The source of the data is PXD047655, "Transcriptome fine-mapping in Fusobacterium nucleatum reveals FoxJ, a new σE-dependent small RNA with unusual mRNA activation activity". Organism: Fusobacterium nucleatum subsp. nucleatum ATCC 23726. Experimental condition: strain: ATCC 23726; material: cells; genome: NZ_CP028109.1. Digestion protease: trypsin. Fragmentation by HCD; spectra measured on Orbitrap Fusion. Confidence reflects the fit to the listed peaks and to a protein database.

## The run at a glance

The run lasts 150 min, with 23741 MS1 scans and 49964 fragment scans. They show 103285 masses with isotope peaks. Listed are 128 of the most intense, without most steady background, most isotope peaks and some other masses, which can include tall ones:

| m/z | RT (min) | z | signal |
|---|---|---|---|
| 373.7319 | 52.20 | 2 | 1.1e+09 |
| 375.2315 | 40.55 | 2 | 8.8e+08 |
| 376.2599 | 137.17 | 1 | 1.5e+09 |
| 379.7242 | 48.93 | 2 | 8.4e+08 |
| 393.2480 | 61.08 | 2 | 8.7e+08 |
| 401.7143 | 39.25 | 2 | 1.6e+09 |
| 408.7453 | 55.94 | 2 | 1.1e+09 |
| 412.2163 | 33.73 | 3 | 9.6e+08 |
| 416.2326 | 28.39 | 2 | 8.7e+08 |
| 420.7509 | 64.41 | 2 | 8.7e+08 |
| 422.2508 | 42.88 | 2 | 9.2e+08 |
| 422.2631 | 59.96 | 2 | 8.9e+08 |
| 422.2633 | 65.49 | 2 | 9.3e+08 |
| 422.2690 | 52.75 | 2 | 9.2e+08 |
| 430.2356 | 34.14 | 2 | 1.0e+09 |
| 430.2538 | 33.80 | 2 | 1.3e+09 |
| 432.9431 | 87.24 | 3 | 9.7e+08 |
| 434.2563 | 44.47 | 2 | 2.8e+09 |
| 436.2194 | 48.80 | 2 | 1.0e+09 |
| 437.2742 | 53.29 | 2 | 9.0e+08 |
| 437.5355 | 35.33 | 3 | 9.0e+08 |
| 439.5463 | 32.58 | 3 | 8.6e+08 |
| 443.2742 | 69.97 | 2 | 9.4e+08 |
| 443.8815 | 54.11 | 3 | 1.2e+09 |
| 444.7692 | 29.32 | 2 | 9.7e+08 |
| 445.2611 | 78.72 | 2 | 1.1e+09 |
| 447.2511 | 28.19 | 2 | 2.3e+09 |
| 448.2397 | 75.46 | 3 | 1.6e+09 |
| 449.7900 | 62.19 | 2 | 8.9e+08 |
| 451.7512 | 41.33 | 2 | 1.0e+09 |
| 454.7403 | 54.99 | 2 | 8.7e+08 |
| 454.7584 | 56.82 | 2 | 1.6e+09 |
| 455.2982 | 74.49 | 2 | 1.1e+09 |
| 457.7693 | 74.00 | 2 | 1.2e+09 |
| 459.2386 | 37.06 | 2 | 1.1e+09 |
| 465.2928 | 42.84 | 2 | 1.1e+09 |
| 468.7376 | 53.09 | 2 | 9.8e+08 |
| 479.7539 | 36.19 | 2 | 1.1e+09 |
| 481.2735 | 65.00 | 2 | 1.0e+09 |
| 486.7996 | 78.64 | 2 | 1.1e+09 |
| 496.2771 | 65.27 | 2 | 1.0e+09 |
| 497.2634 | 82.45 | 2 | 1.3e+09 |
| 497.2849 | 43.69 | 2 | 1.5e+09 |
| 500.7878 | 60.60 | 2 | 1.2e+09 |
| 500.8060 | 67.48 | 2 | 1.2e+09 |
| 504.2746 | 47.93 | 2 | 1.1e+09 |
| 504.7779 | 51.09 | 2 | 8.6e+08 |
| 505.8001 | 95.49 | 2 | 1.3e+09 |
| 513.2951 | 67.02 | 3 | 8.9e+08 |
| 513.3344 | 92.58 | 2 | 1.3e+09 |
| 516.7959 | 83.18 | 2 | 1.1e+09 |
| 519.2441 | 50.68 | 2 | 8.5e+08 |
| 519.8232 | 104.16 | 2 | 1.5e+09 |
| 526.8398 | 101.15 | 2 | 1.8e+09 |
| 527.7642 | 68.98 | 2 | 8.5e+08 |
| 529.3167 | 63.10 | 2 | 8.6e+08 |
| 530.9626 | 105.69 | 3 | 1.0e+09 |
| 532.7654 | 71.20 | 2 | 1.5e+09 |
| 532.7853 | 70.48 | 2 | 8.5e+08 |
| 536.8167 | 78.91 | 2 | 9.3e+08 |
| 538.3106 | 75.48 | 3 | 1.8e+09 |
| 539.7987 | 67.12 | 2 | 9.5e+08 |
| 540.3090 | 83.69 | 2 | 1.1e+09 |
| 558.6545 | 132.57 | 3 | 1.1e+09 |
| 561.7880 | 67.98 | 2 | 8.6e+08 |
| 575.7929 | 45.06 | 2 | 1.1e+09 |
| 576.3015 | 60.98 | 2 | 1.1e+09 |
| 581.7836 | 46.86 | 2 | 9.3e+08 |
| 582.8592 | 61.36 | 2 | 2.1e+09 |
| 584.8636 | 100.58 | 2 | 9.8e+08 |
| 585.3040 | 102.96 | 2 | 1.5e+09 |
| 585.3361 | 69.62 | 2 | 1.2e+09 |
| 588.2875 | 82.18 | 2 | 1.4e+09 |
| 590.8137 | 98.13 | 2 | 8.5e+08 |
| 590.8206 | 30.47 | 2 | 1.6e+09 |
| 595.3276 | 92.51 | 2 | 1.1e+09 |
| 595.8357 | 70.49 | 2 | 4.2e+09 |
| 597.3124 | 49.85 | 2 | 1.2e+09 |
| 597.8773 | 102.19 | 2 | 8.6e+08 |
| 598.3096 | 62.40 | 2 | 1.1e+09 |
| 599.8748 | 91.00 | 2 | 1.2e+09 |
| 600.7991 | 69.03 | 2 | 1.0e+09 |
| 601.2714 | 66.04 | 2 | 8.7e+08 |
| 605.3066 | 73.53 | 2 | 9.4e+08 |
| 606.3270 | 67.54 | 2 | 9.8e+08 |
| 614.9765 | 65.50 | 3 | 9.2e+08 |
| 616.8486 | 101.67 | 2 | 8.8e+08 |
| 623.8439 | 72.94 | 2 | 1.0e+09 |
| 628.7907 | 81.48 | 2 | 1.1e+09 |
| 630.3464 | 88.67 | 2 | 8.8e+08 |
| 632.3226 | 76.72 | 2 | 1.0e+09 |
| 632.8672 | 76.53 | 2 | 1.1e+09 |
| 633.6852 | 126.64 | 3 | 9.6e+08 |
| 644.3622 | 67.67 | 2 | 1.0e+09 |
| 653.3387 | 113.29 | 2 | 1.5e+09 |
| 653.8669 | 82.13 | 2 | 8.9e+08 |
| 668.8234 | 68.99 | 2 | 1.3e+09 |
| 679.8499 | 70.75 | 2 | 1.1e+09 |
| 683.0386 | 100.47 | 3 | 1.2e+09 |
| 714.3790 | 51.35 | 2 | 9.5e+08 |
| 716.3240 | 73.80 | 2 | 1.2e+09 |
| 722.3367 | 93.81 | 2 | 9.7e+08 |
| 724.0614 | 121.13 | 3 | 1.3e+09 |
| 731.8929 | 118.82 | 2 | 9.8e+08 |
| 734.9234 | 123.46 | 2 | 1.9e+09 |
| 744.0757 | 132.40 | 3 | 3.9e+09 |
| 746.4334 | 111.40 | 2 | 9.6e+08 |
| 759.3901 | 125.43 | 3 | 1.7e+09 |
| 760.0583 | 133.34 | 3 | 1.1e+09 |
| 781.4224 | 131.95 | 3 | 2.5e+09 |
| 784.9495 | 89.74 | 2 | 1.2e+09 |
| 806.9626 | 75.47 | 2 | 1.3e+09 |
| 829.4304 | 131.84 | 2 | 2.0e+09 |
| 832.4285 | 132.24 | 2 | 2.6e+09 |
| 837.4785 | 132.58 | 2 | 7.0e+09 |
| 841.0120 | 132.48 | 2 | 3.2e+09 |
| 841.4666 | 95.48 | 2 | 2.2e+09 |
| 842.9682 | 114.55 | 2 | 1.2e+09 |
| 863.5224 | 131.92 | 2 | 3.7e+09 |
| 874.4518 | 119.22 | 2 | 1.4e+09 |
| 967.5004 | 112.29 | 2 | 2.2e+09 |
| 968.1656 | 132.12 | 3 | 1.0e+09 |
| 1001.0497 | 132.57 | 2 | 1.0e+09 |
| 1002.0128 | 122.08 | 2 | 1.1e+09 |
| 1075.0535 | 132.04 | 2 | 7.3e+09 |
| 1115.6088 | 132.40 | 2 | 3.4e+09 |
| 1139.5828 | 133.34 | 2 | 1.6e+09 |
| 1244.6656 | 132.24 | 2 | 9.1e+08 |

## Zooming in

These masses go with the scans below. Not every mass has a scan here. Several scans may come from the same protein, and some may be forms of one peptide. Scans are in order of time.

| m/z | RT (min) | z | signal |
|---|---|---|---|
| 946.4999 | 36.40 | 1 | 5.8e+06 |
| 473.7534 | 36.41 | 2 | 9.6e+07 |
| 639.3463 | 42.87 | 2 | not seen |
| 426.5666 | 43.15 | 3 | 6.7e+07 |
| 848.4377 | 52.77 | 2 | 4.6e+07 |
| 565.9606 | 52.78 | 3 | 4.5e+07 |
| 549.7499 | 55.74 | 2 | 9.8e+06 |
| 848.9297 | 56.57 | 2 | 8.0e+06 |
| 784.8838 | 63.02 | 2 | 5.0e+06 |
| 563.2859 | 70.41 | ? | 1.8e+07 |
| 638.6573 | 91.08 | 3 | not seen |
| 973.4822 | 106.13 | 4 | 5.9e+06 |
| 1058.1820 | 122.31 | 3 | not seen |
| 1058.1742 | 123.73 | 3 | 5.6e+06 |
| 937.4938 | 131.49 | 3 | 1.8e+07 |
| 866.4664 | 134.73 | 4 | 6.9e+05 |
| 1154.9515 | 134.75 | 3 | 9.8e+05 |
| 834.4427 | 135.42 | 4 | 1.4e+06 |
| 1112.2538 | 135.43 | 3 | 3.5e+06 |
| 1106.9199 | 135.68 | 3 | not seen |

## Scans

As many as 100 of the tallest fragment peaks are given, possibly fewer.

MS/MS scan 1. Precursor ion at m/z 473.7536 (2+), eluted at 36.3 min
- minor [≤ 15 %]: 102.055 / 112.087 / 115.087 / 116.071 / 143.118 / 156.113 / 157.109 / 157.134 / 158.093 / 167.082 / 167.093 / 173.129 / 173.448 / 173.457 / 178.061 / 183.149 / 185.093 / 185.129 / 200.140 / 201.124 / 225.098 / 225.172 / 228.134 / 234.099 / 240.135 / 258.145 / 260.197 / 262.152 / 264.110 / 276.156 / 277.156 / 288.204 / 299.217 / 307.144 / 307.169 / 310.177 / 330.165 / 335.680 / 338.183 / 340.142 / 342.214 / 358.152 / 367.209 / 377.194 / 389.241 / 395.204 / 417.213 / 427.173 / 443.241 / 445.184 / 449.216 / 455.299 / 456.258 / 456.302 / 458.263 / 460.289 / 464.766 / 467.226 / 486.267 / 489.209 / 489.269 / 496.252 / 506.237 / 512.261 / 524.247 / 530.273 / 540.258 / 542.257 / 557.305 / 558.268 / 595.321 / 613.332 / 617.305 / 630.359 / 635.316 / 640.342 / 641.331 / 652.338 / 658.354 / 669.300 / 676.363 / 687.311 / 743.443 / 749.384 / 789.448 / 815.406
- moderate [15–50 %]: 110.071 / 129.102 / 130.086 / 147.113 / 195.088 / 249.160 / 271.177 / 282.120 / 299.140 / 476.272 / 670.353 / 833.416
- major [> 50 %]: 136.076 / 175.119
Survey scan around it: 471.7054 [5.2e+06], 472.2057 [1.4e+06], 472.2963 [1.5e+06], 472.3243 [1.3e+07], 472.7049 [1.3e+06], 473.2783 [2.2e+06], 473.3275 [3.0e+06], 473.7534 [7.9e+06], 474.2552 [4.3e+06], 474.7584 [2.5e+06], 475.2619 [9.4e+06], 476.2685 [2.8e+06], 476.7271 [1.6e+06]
Interpretation: LYGHSLEK (0.99)
Protein: FAD dependent oxidoreductase (fixC, D5REM2)
Fragment annotation:
ion	m/z
y1+	147.113
y2+	276.156
y3+	389.241
y4+	476.272
y5+	613.332
y5++	307.169
y6+	670.353
y6++	335.680
y7+	833.416
y7++	417.213
b2+	277.156
b5+	558.268
y1-H2O+	129.102
y1-NH3+	130.086
y2-H2O+	258.145
y4-H2O+	458.263
y5-H2O+	595.321
y6-H2O+	652.338
y7-H2O+	815.406
b5-H2O+	540.258
a2+	249.160
a5+	530.273
internal-GH-CO	167.093
internal-SL-CO	173.129
internal-GH	195.088
internal-SL	201.124
internal-HS	225.098
internal-GHS-H2O	264.110
internal-GHS	282.120
internal-SLE	330.165
internal-HSL	338.183
internal-YGH	358.152
internal-GHSL	395.204
internal-YGHS	445.184
internal-HSLE	467.226
imm(E)	102.055
imm(H)	110.071
imm(Y)	136.076

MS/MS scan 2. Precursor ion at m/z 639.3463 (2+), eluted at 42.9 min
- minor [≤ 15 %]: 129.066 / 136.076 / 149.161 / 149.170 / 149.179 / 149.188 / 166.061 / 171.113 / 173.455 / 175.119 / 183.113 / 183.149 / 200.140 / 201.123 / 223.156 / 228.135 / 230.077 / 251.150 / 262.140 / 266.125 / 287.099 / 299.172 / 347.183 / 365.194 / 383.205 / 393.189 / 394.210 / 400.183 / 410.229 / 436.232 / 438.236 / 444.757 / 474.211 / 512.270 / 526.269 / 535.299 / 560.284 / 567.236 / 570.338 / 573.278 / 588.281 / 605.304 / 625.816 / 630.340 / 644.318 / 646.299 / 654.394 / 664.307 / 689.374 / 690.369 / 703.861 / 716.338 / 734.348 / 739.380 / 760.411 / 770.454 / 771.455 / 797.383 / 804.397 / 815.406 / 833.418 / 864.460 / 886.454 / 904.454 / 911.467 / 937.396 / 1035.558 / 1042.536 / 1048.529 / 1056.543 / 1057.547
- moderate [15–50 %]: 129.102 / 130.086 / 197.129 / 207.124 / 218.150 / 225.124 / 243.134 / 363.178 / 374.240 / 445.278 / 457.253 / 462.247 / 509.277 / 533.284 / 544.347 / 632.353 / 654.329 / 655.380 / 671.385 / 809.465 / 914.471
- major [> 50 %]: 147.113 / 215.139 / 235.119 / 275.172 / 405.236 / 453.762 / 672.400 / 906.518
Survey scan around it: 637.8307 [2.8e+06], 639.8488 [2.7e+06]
Interpretation: ELEPHQVAVGAK (0.99)
Protein: FAD dependent oxidoreductase (fixC, D5REM2)
Fragment annotation:
ion	m/z
y1+	147.113
y2+	218.150
y3+	275.172
y4+	374.240
y5+	445.278
y6+	544.347
y7+	672.400
y8+	809.465
y8++	405.236
y9+	906.518
y9++	453.762
y10+	1035.558
b2+	243.134
b6+	734.348
b7+	833.418
b8+	904.454
y1-H2O+	129.102
y1-NH3+	130.086
y2-H2O+	200.140
y2-NH3+	201.123
y7-NH3+	655.380
y10-H2O++	509.277
b2-H2O+	225.124
b5-H2O+	588.281
b6-H2O+	716.338
b7-H2O+	815.406
b10-H2O+	1042.536
a2+	215.139
precursor-H2O++	630.340
internal-GA	129.066
internal-VA	171.113
internal-PH-CO	207.124
internal-QV	228.135
internal-PH	235.119
internal-HQ	266.125
internal-QVA	299.172
internal-PHQ	363.178
internal-HQV	365.194
internal-HQVA	436.232
internal-PHQV	462.247
internal-PHQVA	533.284
internal-PHQVAV	632.353

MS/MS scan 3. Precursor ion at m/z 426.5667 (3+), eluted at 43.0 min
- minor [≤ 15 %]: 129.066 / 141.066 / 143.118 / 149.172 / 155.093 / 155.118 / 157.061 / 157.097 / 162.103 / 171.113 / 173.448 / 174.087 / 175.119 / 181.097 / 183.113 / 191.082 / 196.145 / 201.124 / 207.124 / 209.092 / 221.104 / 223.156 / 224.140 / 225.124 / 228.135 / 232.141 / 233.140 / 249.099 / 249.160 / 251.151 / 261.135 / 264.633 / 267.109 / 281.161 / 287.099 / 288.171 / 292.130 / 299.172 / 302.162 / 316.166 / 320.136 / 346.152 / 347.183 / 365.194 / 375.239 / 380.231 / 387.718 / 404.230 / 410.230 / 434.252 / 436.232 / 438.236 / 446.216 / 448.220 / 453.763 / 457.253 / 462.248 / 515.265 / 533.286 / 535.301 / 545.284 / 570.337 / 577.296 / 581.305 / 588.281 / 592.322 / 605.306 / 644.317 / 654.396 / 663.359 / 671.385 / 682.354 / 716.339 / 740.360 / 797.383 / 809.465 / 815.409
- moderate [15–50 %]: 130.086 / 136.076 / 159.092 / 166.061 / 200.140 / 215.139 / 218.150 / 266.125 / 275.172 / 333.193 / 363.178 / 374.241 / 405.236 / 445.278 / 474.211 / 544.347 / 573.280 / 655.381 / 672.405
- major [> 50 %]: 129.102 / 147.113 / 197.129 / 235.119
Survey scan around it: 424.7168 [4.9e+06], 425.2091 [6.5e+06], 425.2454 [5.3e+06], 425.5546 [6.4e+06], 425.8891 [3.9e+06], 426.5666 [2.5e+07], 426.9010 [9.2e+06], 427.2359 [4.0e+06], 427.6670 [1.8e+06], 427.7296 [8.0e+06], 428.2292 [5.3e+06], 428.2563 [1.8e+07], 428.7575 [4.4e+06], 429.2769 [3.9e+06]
Same neutral mass as scan 2, in a different charge state and at about the same time. The peaks in common include that scan's y3+, y4+, y5+, y6+, y7+, y8+, y8++ and y9++.
Interpretation: ELEPHQVAVGAK (0.99)
Protein: FAD dependent oxidoreductase (fixC, D5REM2)
Fragment annotation:
ion	m/z
y1+	147.113
y2+	218.150
y3+	275.172
y4+	374.241
y5+	445.278
y6+	544.347
y7+	672.405
y8+	809.465
y8++	405.236
y9++	453.763
y1-H2O+	129.102
y1-NH3+	130.086
y2-H2O+	200.140
y2-NH3+	201.124
y7-NH3+	655.381
b2-H2O+	225.124
b5-H2O+	588.281
b6-H2O+	716.339
b7-H2O+	815.409
a2+	215.139
internal-AVG	228.135
internal-QVA	299.172
internal-PHQ	363.178
internal-HQV	365.194
internal-HQVA	436.232
internal-PHQV	462.248
internal-PHQVA	533.286

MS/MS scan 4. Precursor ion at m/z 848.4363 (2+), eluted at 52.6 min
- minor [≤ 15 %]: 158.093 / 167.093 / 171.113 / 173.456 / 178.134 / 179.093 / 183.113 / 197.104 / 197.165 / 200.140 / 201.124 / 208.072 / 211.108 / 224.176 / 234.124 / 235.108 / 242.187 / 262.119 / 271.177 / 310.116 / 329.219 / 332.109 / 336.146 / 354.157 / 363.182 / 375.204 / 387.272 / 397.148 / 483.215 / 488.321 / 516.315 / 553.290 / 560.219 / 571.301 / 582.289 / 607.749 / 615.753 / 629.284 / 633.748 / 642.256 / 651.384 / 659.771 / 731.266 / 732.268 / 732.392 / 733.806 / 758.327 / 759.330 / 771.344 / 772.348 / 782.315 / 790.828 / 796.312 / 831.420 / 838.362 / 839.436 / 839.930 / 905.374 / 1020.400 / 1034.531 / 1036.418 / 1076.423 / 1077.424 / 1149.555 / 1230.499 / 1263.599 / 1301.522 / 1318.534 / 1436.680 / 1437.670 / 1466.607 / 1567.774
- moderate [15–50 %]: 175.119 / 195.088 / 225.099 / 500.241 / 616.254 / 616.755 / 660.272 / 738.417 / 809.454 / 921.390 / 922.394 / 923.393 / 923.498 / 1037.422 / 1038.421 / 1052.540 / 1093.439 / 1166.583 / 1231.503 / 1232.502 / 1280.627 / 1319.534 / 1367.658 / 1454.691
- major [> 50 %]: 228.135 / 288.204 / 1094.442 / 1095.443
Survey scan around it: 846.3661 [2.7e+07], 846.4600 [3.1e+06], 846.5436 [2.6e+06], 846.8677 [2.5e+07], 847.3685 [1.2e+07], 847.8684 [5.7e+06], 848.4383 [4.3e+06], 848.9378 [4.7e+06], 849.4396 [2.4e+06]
Interpretation: KLSSNNENASYTVLR (0.99)
Protein: FAD dependent oxidoreductase (fixC, D5REM2)
Fragment annotation:
ion	m/z
y1+	175.119
y2+	288.204
y3+	387.272
y4+	488.321
y5+	651.384
y6+	738.417
y7+	809.454
y8+	923.498
y9+	1052.540
y10+	1166.583
y11+	1280.627
y12+	1367.658
y13+	1454.691
y14+	1567.774
b2+	242.187
b3+	329.219
y1-NH3+	158.093
y2-NH3+	271.177
y9-H2O+	1034.531
y10-NH3+	1149.555
y11-NH3+	1263.599
y13-H2O+	1436.680
y13-NH3+	1437.670
b2-H2O+	224.176
precursor-H2O++	839.436
precursor-NH3++	839.930

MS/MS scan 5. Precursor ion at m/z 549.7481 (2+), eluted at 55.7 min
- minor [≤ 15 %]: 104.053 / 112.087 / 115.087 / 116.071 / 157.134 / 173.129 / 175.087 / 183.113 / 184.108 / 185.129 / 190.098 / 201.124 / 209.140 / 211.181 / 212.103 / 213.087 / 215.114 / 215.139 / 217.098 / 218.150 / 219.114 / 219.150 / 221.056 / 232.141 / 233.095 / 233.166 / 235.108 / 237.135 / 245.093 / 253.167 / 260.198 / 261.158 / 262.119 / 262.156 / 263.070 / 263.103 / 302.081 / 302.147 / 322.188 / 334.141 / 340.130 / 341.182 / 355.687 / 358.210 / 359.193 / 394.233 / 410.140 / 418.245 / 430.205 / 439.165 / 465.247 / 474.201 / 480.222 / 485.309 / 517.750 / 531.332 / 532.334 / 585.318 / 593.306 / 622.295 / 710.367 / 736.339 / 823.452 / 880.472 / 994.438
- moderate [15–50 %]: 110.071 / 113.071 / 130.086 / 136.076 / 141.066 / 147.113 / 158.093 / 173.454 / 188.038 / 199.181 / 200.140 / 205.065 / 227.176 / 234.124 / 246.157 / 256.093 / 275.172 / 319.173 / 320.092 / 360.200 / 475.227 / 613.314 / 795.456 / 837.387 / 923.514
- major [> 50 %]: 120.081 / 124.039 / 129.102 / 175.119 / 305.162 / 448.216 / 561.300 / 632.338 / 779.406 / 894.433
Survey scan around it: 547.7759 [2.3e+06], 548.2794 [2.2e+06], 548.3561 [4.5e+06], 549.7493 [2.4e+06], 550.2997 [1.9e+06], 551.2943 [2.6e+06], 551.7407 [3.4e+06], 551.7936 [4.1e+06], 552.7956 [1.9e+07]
Interpretation: GM(ox)DFAIESGR (0.99)
Protein: FAD dependent oxidoreductase (fixC, D5REM2)
Fragment annotation:
ion	m/z
y1+	175.119
y2+	232.141
y3+	319.173
y4+	448.216
y5+	561.300
y6+	632.338
y7+	779.406
y8+	894.433
b2+	205.065
b3+	320.092
y1-NH3+	158.093
y2-NH3+	215.114
y3-NH3+	302.147
y4-H2O+	430.205
b2-CH4SO+	141.066
b3-CH4SO+	256.093
b3-H2O+	302.081
b5-CH4SO+	474.201
precursor-CH4SO++	517.750
internal-DFA	334.141
internal-M(ox)DF	410.140
imm(M)	104.053
imm(R-NH3)	112.087
imm(F)	120.081

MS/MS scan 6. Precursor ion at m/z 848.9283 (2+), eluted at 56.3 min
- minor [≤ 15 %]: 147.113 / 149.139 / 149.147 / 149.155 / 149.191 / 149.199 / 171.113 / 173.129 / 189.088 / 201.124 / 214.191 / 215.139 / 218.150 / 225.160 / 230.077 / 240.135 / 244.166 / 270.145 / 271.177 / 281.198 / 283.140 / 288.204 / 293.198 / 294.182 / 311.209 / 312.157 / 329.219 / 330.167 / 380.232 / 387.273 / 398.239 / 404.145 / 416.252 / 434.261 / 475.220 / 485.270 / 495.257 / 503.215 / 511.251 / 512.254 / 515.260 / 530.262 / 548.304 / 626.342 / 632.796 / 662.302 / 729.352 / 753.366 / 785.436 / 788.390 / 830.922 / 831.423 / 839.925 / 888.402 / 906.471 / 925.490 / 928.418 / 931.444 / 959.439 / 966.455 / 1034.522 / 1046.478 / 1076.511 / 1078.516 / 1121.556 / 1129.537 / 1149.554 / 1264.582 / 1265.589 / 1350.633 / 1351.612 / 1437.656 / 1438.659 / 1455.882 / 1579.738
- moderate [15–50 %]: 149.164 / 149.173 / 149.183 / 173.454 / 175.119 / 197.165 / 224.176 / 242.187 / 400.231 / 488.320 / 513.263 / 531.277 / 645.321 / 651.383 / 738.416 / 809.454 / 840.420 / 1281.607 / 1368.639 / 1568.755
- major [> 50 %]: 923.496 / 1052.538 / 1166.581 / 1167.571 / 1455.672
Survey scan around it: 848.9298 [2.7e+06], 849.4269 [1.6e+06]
Compared with scan 4, the neutral mass is about 0.98 Da heavier. Shared peaks include scan 4's y3+, y4+, y5+, y6+, y7+, y8+, y9+ and y10+. Moved by the same mass: that scan's y11+ to 1281.607, y12+ to 1368.639, y13+ to 1455.672, y14+ to 1568.755.
Interpretation: KLSSN(deam)NENASYTVLR (0.90) or KLSSNN(deam)ENASYTVLR (0.10)
Protein: FAD dependent oxidoreductase (fixC, D5REM2)
Fragment annotation, assuming the first:
ion	m/z
y1+	175.119
y2+	288.204
y3+	387.273
y4+	488.320
y5+	651.383
y6+	738.416
y7+	809.454
y8+	923.496
y9+	1052.538
y10+	1166.581
y11+	1281.607
y12+	1368.639
y13+	1455.672
y14+	1568.755
b2+	242.187
b3+	329.219
b4+	416.252
b5+	531.277
b6+	645.321
b8+	888.402
b9+	959.439
b10+	1046.478
y2-NH3+	271.177
y8-NH3+	906.471
y9-H2O+	1034.522
y10-NH3+	1149.554
y11-NH3+	1264.582
y11-NH3++	632.796
y12-H2O+	1350.633
y12-NH3+	1351.612
y13-H2O+	1437.656
y13-NH3+	1438.659
b2-H2O+	224.176
b2-NH3+	225.160
b3-H2O+	311.209
b4-H2O+	398.239
b5-H2O+	513.263
b14-NH3++	753.366
a2+	214.191
a9+	931.444
precursor-H2O++	839.925
precursor-NH3++	840.420
internal-LS-CO	173.129
internal-LS	201.124
internal-N(deam)N	230.077
internal-SSN(deam)N	404.145
y11-NH3+ 13C	1265.589

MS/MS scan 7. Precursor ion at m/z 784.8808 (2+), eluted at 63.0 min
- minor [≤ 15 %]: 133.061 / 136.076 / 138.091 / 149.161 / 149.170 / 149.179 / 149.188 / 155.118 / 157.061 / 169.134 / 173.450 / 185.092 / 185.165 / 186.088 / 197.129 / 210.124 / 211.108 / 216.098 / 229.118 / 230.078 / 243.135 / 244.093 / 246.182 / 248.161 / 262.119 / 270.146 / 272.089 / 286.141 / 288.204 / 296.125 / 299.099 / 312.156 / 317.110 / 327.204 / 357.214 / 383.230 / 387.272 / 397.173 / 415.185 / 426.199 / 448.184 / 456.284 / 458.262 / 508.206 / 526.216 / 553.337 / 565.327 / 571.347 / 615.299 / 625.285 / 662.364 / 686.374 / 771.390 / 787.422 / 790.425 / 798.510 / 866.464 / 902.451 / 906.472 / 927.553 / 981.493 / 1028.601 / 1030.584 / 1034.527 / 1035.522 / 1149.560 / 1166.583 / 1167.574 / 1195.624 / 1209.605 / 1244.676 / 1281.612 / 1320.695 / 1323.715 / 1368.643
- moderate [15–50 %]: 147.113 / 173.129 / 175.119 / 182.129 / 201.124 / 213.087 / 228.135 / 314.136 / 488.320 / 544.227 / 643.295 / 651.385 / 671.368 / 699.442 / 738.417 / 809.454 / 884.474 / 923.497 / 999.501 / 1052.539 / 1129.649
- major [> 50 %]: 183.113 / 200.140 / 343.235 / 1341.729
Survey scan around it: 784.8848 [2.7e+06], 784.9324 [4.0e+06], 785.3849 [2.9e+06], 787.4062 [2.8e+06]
Relative to scan 6, the neutral mass is about 128.10 Da lighter. Recurring here: scan 6's y5+, y6+, y7+, y8+, y9+, y10+, y11+ and y12+. Moved by the same mass: scan 6's b3+ to 201.124 (b2+ here).
Interpretation: LSSN(deam)NENASYTVLR (0.80) or LSSNN(deam)ENASYTVLR (0.20)
Protein: FAD dependent oxidoreductase (fixC, D5REM2)
Fragment annotation, assuming the first:
ion	m/z
y1+	175.119
y2+	288.204
y3+	387.272
y4+	488.320
y5+	651.385
y6+	738.417
y7+	809.454
y8+	923.497
y9+	1052.539
y10+	1166.583
y11+	1281.612
y12+	1368.643
b2+	201.124
y8-NH3+	906.472
y9-H2O+	1034.527
y9-NH3+	1035.522
y10-NH3+	1149.560
b2-H2O+	183.113
b3-H2O+	270.146
a2+	173.129
internal-SN(deam)N-H2O	299.099
internal-SN(deam)N	317.110
imm(Y)	136.076

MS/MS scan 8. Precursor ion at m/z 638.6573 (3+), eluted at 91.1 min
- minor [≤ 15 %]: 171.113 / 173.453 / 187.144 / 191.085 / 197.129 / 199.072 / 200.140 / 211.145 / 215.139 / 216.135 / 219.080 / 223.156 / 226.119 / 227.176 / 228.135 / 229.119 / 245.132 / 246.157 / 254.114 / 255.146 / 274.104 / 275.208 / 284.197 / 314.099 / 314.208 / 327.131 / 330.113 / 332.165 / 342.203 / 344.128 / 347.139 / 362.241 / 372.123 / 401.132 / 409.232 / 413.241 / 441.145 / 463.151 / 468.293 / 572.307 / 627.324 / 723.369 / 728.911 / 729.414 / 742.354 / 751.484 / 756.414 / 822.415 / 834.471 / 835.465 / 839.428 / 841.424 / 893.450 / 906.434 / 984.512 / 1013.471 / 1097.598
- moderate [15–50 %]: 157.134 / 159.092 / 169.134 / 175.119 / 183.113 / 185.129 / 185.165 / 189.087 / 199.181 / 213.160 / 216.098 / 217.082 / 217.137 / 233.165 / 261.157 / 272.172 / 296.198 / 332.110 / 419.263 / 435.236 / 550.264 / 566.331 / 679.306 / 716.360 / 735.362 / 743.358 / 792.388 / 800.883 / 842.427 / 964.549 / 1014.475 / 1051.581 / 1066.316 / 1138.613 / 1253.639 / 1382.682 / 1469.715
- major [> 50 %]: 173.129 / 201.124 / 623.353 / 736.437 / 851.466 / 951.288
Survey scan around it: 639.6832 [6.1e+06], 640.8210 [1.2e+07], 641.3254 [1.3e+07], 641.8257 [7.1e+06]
Interpretation: ISLMSEDSSLDIGFGSKK (0.99)
Protein: FAD dependent oxidoreductase (fixC, D5REM2)
Fragment annotation:
ion	m/z
y2+	275.208
y3+	362.241
y4+	419.263
y5+	566.331
y6+	623.353
y7+	736.437
y8+	851.466
y9+	964.549
y10+	1051.581
y11+	1138.613
y12+	1253.639
y12++	627.324
y13+	1382.682
y14+	1469.715
y14++	735.362
y15++	800.883
b2+	201.124
b3+	314.208
b2-H2O+	183.113
b3-H2O+	296.198
a2+	173.129
internal-SED-H2O	314.099
internal-SED	332.110
internal-SLM	332.165
internal-LDI	342.203
internal-MSED	463.151

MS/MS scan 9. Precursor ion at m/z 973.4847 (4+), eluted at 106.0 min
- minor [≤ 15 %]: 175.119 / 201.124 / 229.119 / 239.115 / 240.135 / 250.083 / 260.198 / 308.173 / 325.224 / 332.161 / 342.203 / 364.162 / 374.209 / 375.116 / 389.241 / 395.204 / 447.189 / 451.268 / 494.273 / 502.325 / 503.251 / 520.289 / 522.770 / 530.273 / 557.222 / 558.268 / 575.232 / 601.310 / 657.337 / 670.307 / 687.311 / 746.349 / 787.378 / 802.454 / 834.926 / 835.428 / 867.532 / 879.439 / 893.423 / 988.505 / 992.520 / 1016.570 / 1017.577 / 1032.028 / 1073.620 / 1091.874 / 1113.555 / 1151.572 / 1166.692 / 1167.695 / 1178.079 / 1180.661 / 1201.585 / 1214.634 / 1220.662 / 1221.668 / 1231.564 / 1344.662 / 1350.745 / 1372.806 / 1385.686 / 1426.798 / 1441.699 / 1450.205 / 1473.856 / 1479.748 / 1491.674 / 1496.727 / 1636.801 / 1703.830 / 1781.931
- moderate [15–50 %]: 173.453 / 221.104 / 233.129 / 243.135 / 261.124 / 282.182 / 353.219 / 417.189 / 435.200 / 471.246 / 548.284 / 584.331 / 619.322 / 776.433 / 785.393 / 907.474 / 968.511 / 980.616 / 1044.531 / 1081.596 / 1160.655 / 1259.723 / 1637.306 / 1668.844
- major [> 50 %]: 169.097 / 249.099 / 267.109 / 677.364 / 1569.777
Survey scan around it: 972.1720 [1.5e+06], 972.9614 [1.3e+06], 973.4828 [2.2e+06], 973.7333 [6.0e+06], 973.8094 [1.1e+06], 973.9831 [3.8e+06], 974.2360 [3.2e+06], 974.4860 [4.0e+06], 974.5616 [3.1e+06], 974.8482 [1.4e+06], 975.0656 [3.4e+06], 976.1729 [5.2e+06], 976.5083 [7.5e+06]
Interpretation: EHPAIAPYLEGGTSIEYSGHLVPEEGLHMVPELYR (0.99)
Protein: FAD dependent oxidoreductase (fixC, D5REM2)
Fragment annotation:
ion	m/z
y1+	175.119
y3+	451.268
y5+	677.364
y6+	776.433
y7+	907.474
y8+	1044.531
y8++	522.770
y10+	1214.634
y13+	1569.777
y13++	785.393
y14+	1668.844
y14++	834.926
y15+	1781.931
y17++	988.505
y18++	1032.028
y19++	1113.555
y20++	1178.079
y25++	1385.686
y26++	1450.205
y29++	1636.801
b2+	267.109
b3+	364.162
b4+	435.200
b5+	548.284
b6+	619.322
b8+	879.439
b9+	992.520
y26-NH3++	1441.699
b2-H2O+	249.099
b4-H2O+	417.189
b5-H2O+	530.273
b6-H2O+	601.310
a2+	239.115
a5+	520.289
internal-PA	169.097
internal-SI	201.124
internal-PY-CO	233.129
internal-LE	243.135
internal-PY	261.124
internal-PAI	282.182
internal-GHL	308.173
internal-APY	332.161
internal-PAIA	353.219
internal-PYL	374.209
internal-SGHL	395.204
internal-PYLE	503.251
y14++ 13C	835.428
y29++ 13C	1637.306

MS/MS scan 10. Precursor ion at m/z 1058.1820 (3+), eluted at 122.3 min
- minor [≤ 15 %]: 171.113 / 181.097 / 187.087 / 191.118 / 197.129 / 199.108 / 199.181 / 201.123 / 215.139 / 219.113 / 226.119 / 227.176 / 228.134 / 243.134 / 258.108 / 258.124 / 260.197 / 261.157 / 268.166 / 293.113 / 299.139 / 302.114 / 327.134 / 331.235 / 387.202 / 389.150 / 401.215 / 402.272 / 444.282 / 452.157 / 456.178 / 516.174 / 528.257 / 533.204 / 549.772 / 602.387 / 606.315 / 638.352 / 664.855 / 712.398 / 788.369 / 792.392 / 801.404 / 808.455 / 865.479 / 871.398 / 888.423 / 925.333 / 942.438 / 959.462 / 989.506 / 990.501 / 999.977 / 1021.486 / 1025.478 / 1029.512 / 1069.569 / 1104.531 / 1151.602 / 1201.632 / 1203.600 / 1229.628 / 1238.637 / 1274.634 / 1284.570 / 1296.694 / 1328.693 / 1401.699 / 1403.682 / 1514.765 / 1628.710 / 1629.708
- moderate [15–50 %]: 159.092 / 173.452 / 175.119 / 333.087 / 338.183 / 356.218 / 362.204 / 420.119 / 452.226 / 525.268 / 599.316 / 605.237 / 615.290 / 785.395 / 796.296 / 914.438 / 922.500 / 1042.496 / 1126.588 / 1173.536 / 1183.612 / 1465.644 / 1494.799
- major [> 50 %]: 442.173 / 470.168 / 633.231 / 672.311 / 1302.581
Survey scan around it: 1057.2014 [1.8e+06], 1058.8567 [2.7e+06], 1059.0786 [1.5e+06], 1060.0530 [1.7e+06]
Interpretation: FAVNNGEGVAWLSC(cam)GDPTLGGFGGGLLYTNK via the M+1 peak (0.99)
Protein: FAD dependent oxidoreductase (fixC, D5REM2)
Fragment annotation:
ion	m/z
y2+	261.157
y3+	362.204
y4+	525.268
y5+	638.352
y7+	808.455
y8+	865.479
y9+	922.500
y10+	1069.569
y11+	1126.588
y12+	1183.612
y13+	1296.694
y15+	1494.799
b2+	219.113
b9+	888.423
b10+	959.462
b5-H2O+	528.257
b9-NH3+	871.398
b10-NH3+	942.438
a2+	191.118
imm(W)	159.092

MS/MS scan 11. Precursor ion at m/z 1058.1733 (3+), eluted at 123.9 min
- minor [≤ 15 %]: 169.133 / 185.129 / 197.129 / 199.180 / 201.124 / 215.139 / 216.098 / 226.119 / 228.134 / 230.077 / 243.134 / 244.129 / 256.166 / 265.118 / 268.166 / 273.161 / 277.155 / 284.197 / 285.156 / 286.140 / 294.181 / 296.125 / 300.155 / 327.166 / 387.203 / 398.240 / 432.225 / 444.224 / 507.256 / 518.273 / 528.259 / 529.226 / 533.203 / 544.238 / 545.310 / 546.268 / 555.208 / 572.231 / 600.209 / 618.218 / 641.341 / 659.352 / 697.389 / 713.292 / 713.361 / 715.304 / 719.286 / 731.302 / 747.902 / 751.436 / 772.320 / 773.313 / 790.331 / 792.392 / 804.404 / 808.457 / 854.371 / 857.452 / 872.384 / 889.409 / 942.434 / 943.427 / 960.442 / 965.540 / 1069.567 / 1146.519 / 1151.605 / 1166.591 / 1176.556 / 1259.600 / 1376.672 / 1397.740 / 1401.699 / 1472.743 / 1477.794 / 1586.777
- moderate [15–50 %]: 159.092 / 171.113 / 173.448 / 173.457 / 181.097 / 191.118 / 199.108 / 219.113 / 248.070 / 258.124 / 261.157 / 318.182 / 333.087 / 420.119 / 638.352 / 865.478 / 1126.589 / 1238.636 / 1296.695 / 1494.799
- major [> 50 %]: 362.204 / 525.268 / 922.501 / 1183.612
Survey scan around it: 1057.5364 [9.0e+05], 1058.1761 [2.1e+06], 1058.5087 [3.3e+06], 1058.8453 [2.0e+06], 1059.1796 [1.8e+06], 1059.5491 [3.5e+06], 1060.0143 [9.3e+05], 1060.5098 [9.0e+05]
Interpretation: FAVNN(deam)GEGVAWLSC(cam)GDPTLGGFGGGLLYTNK (0.50) or something else (0.50)
Protein: FAD dependent oxidoreductase (fixC, D5REM2), if the peptide is right
Fragment annotation:
ion	m/z
y2+	261.157
y3+	362.204
y4+	525.268
y5+	638.352
y6+	751.436
y7+	808.457
y8+	865.478
y9+	922.501
y10+	1069.567
y11+	1126.589
y12+	1183.612
y13+	1296.695
y14+	1397.740
y15+	1494.799
y15++	747.902
b2+	219.113
b3+	318.182
b4+	432.225
b8+	790.331
b9+	889.409
b10+	960.442
b11+	1146.519
b12+	1259.600
y2-NH3+	244.129
y4-H2O+	507.256
y12-NH3+	1166.591
b7-H2O+	715.304
b8-H2O+	772.320
b8-NH3+	773.313
b9-NH3+	872.384
b10-H2O+	942.434
a2+	191.118
internal-AV	171.113
internal-PT-H2O	181.097
internal-TL-H2O	197.129
internal-PT	199.108
internal-LS	201.124
internal-TL	215.139
internal-TN	216.098
internal-GVA	228.134
internal-NN(deam)	230.077
internal-SC(cam)	248.070
internal-AW	258.124
internal-YT	265.118
internal-LY	277.155
internal-GLL	284.197
internal-AVN	285.156
internal-EGV	286.140
internal-C(cam)GD	333.087
internal-WLS	387.203
internal-SC(cam)GD	420.119
imm(W)	159.092

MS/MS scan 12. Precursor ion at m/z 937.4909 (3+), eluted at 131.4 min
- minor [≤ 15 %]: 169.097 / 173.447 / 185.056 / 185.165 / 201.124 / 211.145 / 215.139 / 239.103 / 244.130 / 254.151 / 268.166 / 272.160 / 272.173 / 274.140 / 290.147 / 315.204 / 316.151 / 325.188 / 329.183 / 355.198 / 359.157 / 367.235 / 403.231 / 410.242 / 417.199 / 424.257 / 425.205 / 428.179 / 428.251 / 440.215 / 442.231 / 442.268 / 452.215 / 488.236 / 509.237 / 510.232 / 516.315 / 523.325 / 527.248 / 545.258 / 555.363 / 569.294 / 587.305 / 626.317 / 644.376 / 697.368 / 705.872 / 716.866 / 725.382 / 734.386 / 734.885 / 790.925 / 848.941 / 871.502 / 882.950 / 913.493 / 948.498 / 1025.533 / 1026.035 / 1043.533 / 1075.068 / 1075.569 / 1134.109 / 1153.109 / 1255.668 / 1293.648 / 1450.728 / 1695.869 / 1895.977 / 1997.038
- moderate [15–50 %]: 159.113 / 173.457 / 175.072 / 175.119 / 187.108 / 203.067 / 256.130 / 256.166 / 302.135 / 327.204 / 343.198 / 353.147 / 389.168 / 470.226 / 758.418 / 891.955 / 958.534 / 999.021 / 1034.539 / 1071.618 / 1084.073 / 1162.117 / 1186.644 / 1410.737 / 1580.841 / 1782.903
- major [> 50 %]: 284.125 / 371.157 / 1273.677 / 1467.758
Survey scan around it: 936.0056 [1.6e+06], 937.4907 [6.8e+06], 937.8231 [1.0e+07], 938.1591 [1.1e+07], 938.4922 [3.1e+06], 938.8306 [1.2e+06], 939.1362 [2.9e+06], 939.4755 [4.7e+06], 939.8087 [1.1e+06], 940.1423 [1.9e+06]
Interpretation: DSVSVGVVATLSDIGHSDLSINQLLDR (0.99)
Protein: FAD dependent oxidoreductase (fixC, D5REM2)
Fragment annotation:
ion	m/z
y1+	175.119
y2+	290.147
y3+	403.231
y4+	516.315
y5+	644.376
y6+	758.418
y7+	871.502
y8+	958.534
y9+	1071.618
y10+	1186.644
y11+	1273.677
y12+	1410.737
y12++	705.872
y13+	1467.758
y13++	734.386
y14+	1580.841
y14++	790.925
y15+	1695.869
y16+	1782.903
y16++	891.955
y17+	1895.977
y17++	948.498
y18+	1997.038
y18++	999.021
y19++	1034.539
y20++	1084.073
y22++	1162.117
b2+	203.067
b3+	302.135
b4+	389.168
b5+	488.236
b6+	545.258
y11-H2O+	1255.668
y13-NH3+	1450.728
y16-H2O++	882.950
y19-H2O++	1025.533
y19-NH3++	1026.035
y20-H2O++	1075.068
y20-NH3++	1075.569
y22-H2O++	1153.109
b2-H2O+	185.056
b3-H2O+	284.125
b4-H2O+	371.157
b5-H2O+	470.226
b6-H2O+	527.248
b7-H2O+	626.317
b8-H2O+	725.382
a2+	175.072
a3+	274.140
internal-SV-CO	159.113
internal-SV-H2O	169.097
internal-SV	187.108
internal-LS	201.124
internal-TL	215.139
internal-SVG	244.130
internal-VAT-H2O	254.151
internal-VGV	256.166
internal-VAT	272.160
internal-LSD	316.151
internal-GVVA	327.204
internal-VSVG	343.198
internal-TLSD	417.199
internal-LSIN	428.251
y13++ 13C	734.885

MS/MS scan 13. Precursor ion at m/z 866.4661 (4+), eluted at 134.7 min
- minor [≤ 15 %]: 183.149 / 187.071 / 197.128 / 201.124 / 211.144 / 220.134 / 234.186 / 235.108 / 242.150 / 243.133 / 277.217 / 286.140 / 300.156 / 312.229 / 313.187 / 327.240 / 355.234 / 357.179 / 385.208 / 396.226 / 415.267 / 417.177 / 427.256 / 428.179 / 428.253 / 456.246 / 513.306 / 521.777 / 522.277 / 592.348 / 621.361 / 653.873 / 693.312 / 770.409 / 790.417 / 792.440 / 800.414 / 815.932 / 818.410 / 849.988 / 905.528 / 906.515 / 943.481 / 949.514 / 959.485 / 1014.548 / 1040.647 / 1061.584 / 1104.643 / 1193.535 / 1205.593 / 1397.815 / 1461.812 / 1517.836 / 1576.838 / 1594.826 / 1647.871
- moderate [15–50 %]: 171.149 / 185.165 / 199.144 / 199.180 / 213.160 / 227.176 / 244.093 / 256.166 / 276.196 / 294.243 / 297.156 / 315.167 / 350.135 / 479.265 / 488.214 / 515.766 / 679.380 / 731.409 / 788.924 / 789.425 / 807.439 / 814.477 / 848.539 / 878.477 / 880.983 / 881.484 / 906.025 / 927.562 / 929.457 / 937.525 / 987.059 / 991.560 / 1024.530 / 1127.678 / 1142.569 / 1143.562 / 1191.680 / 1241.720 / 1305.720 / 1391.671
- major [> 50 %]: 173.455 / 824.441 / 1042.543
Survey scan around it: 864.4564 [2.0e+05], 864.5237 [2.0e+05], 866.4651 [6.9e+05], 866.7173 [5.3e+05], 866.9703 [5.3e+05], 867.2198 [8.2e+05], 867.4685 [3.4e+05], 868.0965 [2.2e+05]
Interpretation: VVGVSATGEELYADVVILADGVNSLLAQSLGM(ox)KK (0.99)
Protein: FAD dependent oxidoreductase (fixC, D5REM2)
Fragment annotation:
ion	m/z
y4+	479.265
y5+	592.348
y6+	679.380
y7+	807.439
y8+	878.477
y9+	991.560
y10+	1104.643
y11+	1191.680
y12+	1305.720
y14+	1461.812
y14++	731.409
y15+	1576.838
y15++	788.924
y16+	1647.871
y16++	824.441
y17++	880.983
y18++	937.525
y19++	987.059
b2+	199.144
b3+	256.166
b4+	355.234
b6+	513.306
b9+	800.414
b10+	929.457
b11+	1042.543
b14+	1391.671
y4-CH4SO+	415.267
y7-H2O+	789.425
y7-NH3+	790.417
y8-CH4SO+	814.477
y9-CH4SO+	927.562
y10-CH4SO+	1040.647
y11-CH4SO+	1127.678
y12-CH4SO+	1241.720
y14-CH4SO+	1397.815
y16-CH4SO++	792.440
y16-NH3++	815.932
y18-CH4SO++	905.528
b11-H2O+	1024.530
a2+	171.149
a4+	327.240
a11+	1014.548
internal-VI-CO	185.165
internal-GE	187.071
internal-IL-CO	199.180
internal-SL	201.124
internal-VI	213.160
internal-IL	227.176
internal-YA	235.108
internal-EL	243.133
internal-ADG	244.093
internal-ADV	286.140
internal-NSL-H2O	297.156
internal-LAD	300.156
internal-VVI	312.229
internal-LAQ	313.187
internal-NSL	315.167
internal-YAD	350.135
internal-LADG	357.179
internal-ADVV	385.208
internal-DVVI	427.256
internal-NSLL	428.253
y17++ 13C	881.484
y18-CH4SO++ 13C	906.025

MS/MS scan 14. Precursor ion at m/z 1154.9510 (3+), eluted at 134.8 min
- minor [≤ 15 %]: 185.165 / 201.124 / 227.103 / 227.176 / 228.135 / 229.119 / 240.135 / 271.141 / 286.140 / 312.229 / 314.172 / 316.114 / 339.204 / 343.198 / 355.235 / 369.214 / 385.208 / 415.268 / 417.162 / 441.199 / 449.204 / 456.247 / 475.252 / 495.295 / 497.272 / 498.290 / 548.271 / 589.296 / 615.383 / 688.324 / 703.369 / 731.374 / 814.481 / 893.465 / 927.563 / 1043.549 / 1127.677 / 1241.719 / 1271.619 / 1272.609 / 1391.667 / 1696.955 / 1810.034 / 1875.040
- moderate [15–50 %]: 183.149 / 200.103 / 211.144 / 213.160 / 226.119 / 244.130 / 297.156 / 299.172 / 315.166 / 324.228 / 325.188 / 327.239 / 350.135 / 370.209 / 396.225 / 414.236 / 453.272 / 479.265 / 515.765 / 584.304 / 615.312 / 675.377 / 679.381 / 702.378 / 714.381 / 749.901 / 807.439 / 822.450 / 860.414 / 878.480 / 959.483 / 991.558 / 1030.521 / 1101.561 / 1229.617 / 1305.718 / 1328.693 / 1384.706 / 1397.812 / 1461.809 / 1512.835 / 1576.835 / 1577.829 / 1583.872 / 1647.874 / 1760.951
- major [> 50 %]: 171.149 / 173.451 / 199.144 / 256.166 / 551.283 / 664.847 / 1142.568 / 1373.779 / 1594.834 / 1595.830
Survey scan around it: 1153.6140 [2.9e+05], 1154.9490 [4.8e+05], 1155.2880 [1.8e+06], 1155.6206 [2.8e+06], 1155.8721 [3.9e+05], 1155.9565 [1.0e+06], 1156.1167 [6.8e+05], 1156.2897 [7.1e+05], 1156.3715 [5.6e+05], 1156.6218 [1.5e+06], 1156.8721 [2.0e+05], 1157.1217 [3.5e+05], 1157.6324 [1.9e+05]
The same neutral mass as scan 13, at another charge and at about the same time. The peaks in common include scan 13's y6+, y7+, y8+, y9+, y12+, y14+, y15+ and y16+.
Interpretation: VVGVSATGEELYADVVILADGVNSLLAQSLGM(ox)KK (0.90)
Protein: FAD dependent oxidoreductase (fixC, D5REM2)
Fragment annotation:
ion	m/z
y4+	479.265
y4++	240.135
y6+	679.381
y7+	807.439
y8+	878.480
y9+	991.558
y12+	1305.718
y14+	1461.809
y15+	1576.835
y16+	1647.874
y17+	1760.951
b2+	199.144
b3+	256.166
b4+	355.235
b14+	1391.667
y4-CH4SO+	415.268
y6-CH4SO+	615.383
y8-CH4SO+	814.481
y9-CH4SO+	927.563
y11-CH4SO+	1127.677
y12-CH4SO+	1241.719
y14-CH4SO+	1397.812
y15-CH4SO+	1512.835
y16-CH4SO+	1583.872
y17-CH4SO+	1696.955
y18-CH4SO+	1810.034
y31-NH3++	1595.830
b6-H2O+	495.295
a2+	171.149
a4+	327.239
internal-GVS-H2O	226.119
internal-GVS	244.130
internal-GVN	271.141
internal-ADV	286.140
internal-NSL-H2O	297.156
internal-VVI	312.229
internal-DVV	314.172
internal-NSL	315.166
internal-GEE	316.114
internal-VGVS	343.198
internal-YAD	350.135
internal-ADVV	385.208
internal-VNSL	414.236
internal-TGEE	417.162
internal-YADV	449.204
y15+ 13C	1577.829

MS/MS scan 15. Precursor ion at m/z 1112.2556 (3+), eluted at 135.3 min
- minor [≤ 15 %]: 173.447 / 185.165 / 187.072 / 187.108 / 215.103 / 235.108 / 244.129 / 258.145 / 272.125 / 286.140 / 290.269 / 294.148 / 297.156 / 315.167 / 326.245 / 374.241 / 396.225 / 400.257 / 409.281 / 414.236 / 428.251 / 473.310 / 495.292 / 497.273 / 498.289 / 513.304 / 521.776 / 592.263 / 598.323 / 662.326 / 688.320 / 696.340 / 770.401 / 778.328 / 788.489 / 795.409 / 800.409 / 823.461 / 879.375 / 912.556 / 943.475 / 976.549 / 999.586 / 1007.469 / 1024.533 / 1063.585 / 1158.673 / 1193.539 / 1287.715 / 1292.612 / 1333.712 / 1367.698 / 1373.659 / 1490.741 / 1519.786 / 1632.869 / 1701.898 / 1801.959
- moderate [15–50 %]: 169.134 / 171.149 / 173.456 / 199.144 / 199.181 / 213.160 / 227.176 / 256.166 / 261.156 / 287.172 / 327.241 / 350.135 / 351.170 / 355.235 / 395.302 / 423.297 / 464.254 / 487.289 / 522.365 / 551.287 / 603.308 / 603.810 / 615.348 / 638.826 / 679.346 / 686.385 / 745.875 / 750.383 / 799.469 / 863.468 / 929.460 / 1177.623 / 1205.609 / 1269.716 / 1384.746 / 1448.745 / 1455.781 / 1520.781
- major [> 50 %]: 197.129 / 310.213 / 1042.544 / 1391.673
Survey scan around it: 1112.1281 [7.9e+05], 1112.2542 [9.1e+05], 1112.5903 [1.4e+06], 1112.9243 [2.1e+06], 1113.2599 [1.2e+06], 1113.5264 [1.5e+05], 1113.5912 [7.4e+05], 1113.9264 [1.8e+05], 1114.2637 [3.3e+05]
Against scan 14, the neutral mass is about 128.09 Da lighter. Recurring here: scan 14's b2+, b3+, b4+ and b14+. Shifted by that mass: that scan's y4+ to 351.170 (y3+ here), y6+ to 551.287 (y5+ here), y7+ to 679.346 (y6+ here), y8+ to 750.383 (y7+ here), y9+ to 863.468 (y8+ here).
Interpretation: VVGVSATGEELYADVVILADGVNSLLAQSLGM(ox)K (0.99)
Protein: FAD dependent oxidoreductase (fixC, D5REM2)
Fragment annotation:
ion	m/z
y2+	294.148
y3+	351.170
y4+	464.254
y5+	551.287
y6+	679.346
y7+	750.383
y8+	863.468
y9+	976.549
y10+	1063.585
y11+	1177.623
y13+	1333.712
y14+	1448.745
y15+	1519.786
y16+	1632.869
b2+	199.144
b3+	256.166
b4+	355.235
b6+	513.304
b9+	800.409
b10+	929.460
b11+	1042.544
b12+	1205.609
b14+	1391.673
b15+	1490.741
y3-CH4SO+	287.172
y4-CH4SO+	400.257
y5-CH4SO+	487.289
y6-CH4SO+	615.348
y7-CH4SO+	686.385
y8-CH4SO+	799.469
y9-CH4SO+	912.556
y10-CH4SO+	999.586
y13-CH4SO+	1269.716
y14-CH4SO+	1384.746
y15-CH4SO+	1455.781
b6-H2O+	495.292
b11-H2O+	1024.533
b14-H2O+	1373.659
a2+	171.149
a4+	327.241
internal-GVS	244.129
internal-VSA	258.145
internal-DGV	272.125
internal-ADV	286.140
internal-NSL-H2O	297.156
internal-NSL	315.167
internal-VIL	326.245
internal-YAD	350.135
internal-VNSL	414.236
internal-NSLL	428.251
y15+ 13C	1520.781

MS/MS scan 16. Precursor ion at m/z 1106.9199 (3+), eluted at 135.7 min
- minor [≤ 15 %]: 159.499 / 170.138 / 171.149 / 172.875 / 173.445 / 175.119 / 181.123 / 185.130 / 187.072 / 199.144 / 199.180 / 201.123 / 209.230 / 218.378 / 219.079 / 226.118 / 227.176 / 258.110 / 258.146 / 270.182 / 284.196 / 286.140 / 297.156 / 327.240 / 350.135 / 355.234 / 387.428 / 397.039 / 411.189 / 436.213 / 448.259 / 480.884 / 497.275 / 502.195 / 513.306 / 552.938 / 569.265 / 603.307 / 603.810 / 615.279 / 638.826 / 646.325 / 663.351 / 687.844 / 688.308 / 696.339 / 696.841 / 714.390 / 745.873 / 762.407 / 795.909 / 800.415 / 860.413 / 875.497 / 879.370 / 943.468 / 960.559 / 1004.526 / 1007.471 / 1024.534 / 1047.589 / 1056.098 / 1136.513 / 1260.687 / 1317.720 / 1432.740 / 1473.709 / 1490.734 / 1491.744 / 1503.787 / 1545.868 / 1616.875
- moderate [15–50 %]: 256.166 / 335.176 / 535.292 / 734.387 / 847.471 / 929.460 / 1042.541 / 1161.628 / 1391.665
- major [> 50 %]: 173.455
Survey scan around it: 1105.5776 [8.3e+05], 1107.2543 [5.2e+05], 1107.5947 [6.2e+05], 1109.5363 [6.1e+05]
Against scan 15, the neutral mass is about 16.01 Da lighter. Shared peaks include scan 15's b3+, b4+, b6+, b9+, b10+, b11+, b14+ and b15+. Shifted by that mass: that scan's y5+ to 535.292, y6+ to 663.351, y7+ to 734.387, y8+ to 847.471, y9+ to 960.559.
Interpretation: VVGVSATGEELYADVVILADGVNSLLAQSLGMK (0.99)
Protein: FAD dependent oxidoreductase (fixC, D5REM2)
Fragment annotation:
ion	m/z
y3+	335.176
y4+	448.259
y5+	535.292
y6+	663.351
y7+	734.387
y8+	847.471
y9+	960.559
y10+	1047.589
y11+	1161.628
y12+	1260.687
y13+	1317.720
y14+	1432.740
y15+	1503.787
y16+	1616.875
b2+	199.144
b3+	256.166
b4+	355.234
b6+	513.306
b9+	800.415
b10+	929.460
b11+	1042.541
b14+	1391.665
b15+	1490.734
y6-NH3+	646.325
b11-H2O+	1024.534
a2+	171.149
a4+	327.240
internal-LA	185.130
internal-GE	187.072
internal-IL-CO	199.180
internal-SL	201.123
internal-IL	227.176
internal-VSA	258.146
internal-ADV	286.140
internal-YAD	350.135
b15+ 13C	1491.744

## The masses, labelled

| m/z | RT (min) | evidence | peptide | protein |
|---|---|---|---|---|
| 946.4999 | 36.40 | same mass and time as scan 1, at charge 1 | LYGHSLEK | fixC |
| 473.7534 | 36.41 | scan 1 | LYGHSLEK | fixC |
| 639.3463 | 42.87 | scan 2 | ELEPHQVAVGAK | fixC |
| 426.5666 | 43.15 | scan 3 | ELEPHQVAVGAK | fixC |
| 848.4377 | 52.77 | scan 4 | KLSSNNENASYTVLR | fixC |
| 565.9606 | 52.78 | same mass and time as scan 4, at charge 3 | KLSSNNENASYTVLR | fixC |
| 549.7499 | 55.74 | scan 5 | GM(ox)DFAIESGR | fixC |
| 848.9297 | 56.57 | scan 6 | KLSSN(deam)NENASYTVLR (site uncertain) | fixC |
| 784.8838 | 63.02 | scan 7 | LSSN(deam)NENASYTVLR (site uncertain) | fixC |
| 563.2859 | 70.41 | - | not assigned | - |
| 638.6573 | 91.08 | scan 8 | ISLMSEDSSLDIGFGSKK | fixC |
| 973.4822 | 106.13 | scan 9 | EHPAIAPYLEGGTSIEYSGHLVPEEGLHMVPELYR | fixC |
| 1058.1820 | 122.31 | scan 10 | FAVNNGEGVAWLSC(cam)GDPTLGGFGGGLLYTNK via the M+1 peak | fixC |
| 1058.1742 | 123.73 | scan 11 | FAVNN(deam)GEGVAWLSC(cam)GDPTLGGFGGGLLYTNK (uncertain) | fixC, if the peptide is right |
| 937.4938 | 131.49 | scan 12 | DSVSVGVVATLSDIGHSDLSINQLLDR | fixC |
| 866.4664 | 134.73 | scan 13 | VVGVSATGEELYADVVILADGVNSLLAQSLGM(ox)KK | fixC |
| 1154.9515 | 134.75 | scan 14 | VVGVSATGEELYADVVILADGVNSLLAQSLGM(ox)KK | fixC |
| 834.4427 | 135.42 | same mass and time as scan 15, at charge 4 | VVGVSATGEELYADVVILADGVNSLLAQSLGM(ox)K | fixC |
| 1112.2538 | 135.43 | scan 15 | VVGVSATGEELYADVVILADGVNSLLAQSLGM(ox)K | fixC |
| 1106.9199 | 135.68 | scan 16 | VVGVSATGEELYADVVILADGVNSLLAQSLGMK | fixC |

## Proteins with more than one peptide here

- Scans 1, 2, 3, 4, 5, 6, 7, 8, 9, 10, 12, 13, 14, 15 and 16: 11 peptides of FAD dependent oxidoreductase (fixC, D5REM2). These scans cover residues 50-57, 77-108, 142-187, 201-258, 261-295 and 317-326 of its 431 residues. Scan 11 may belong here too.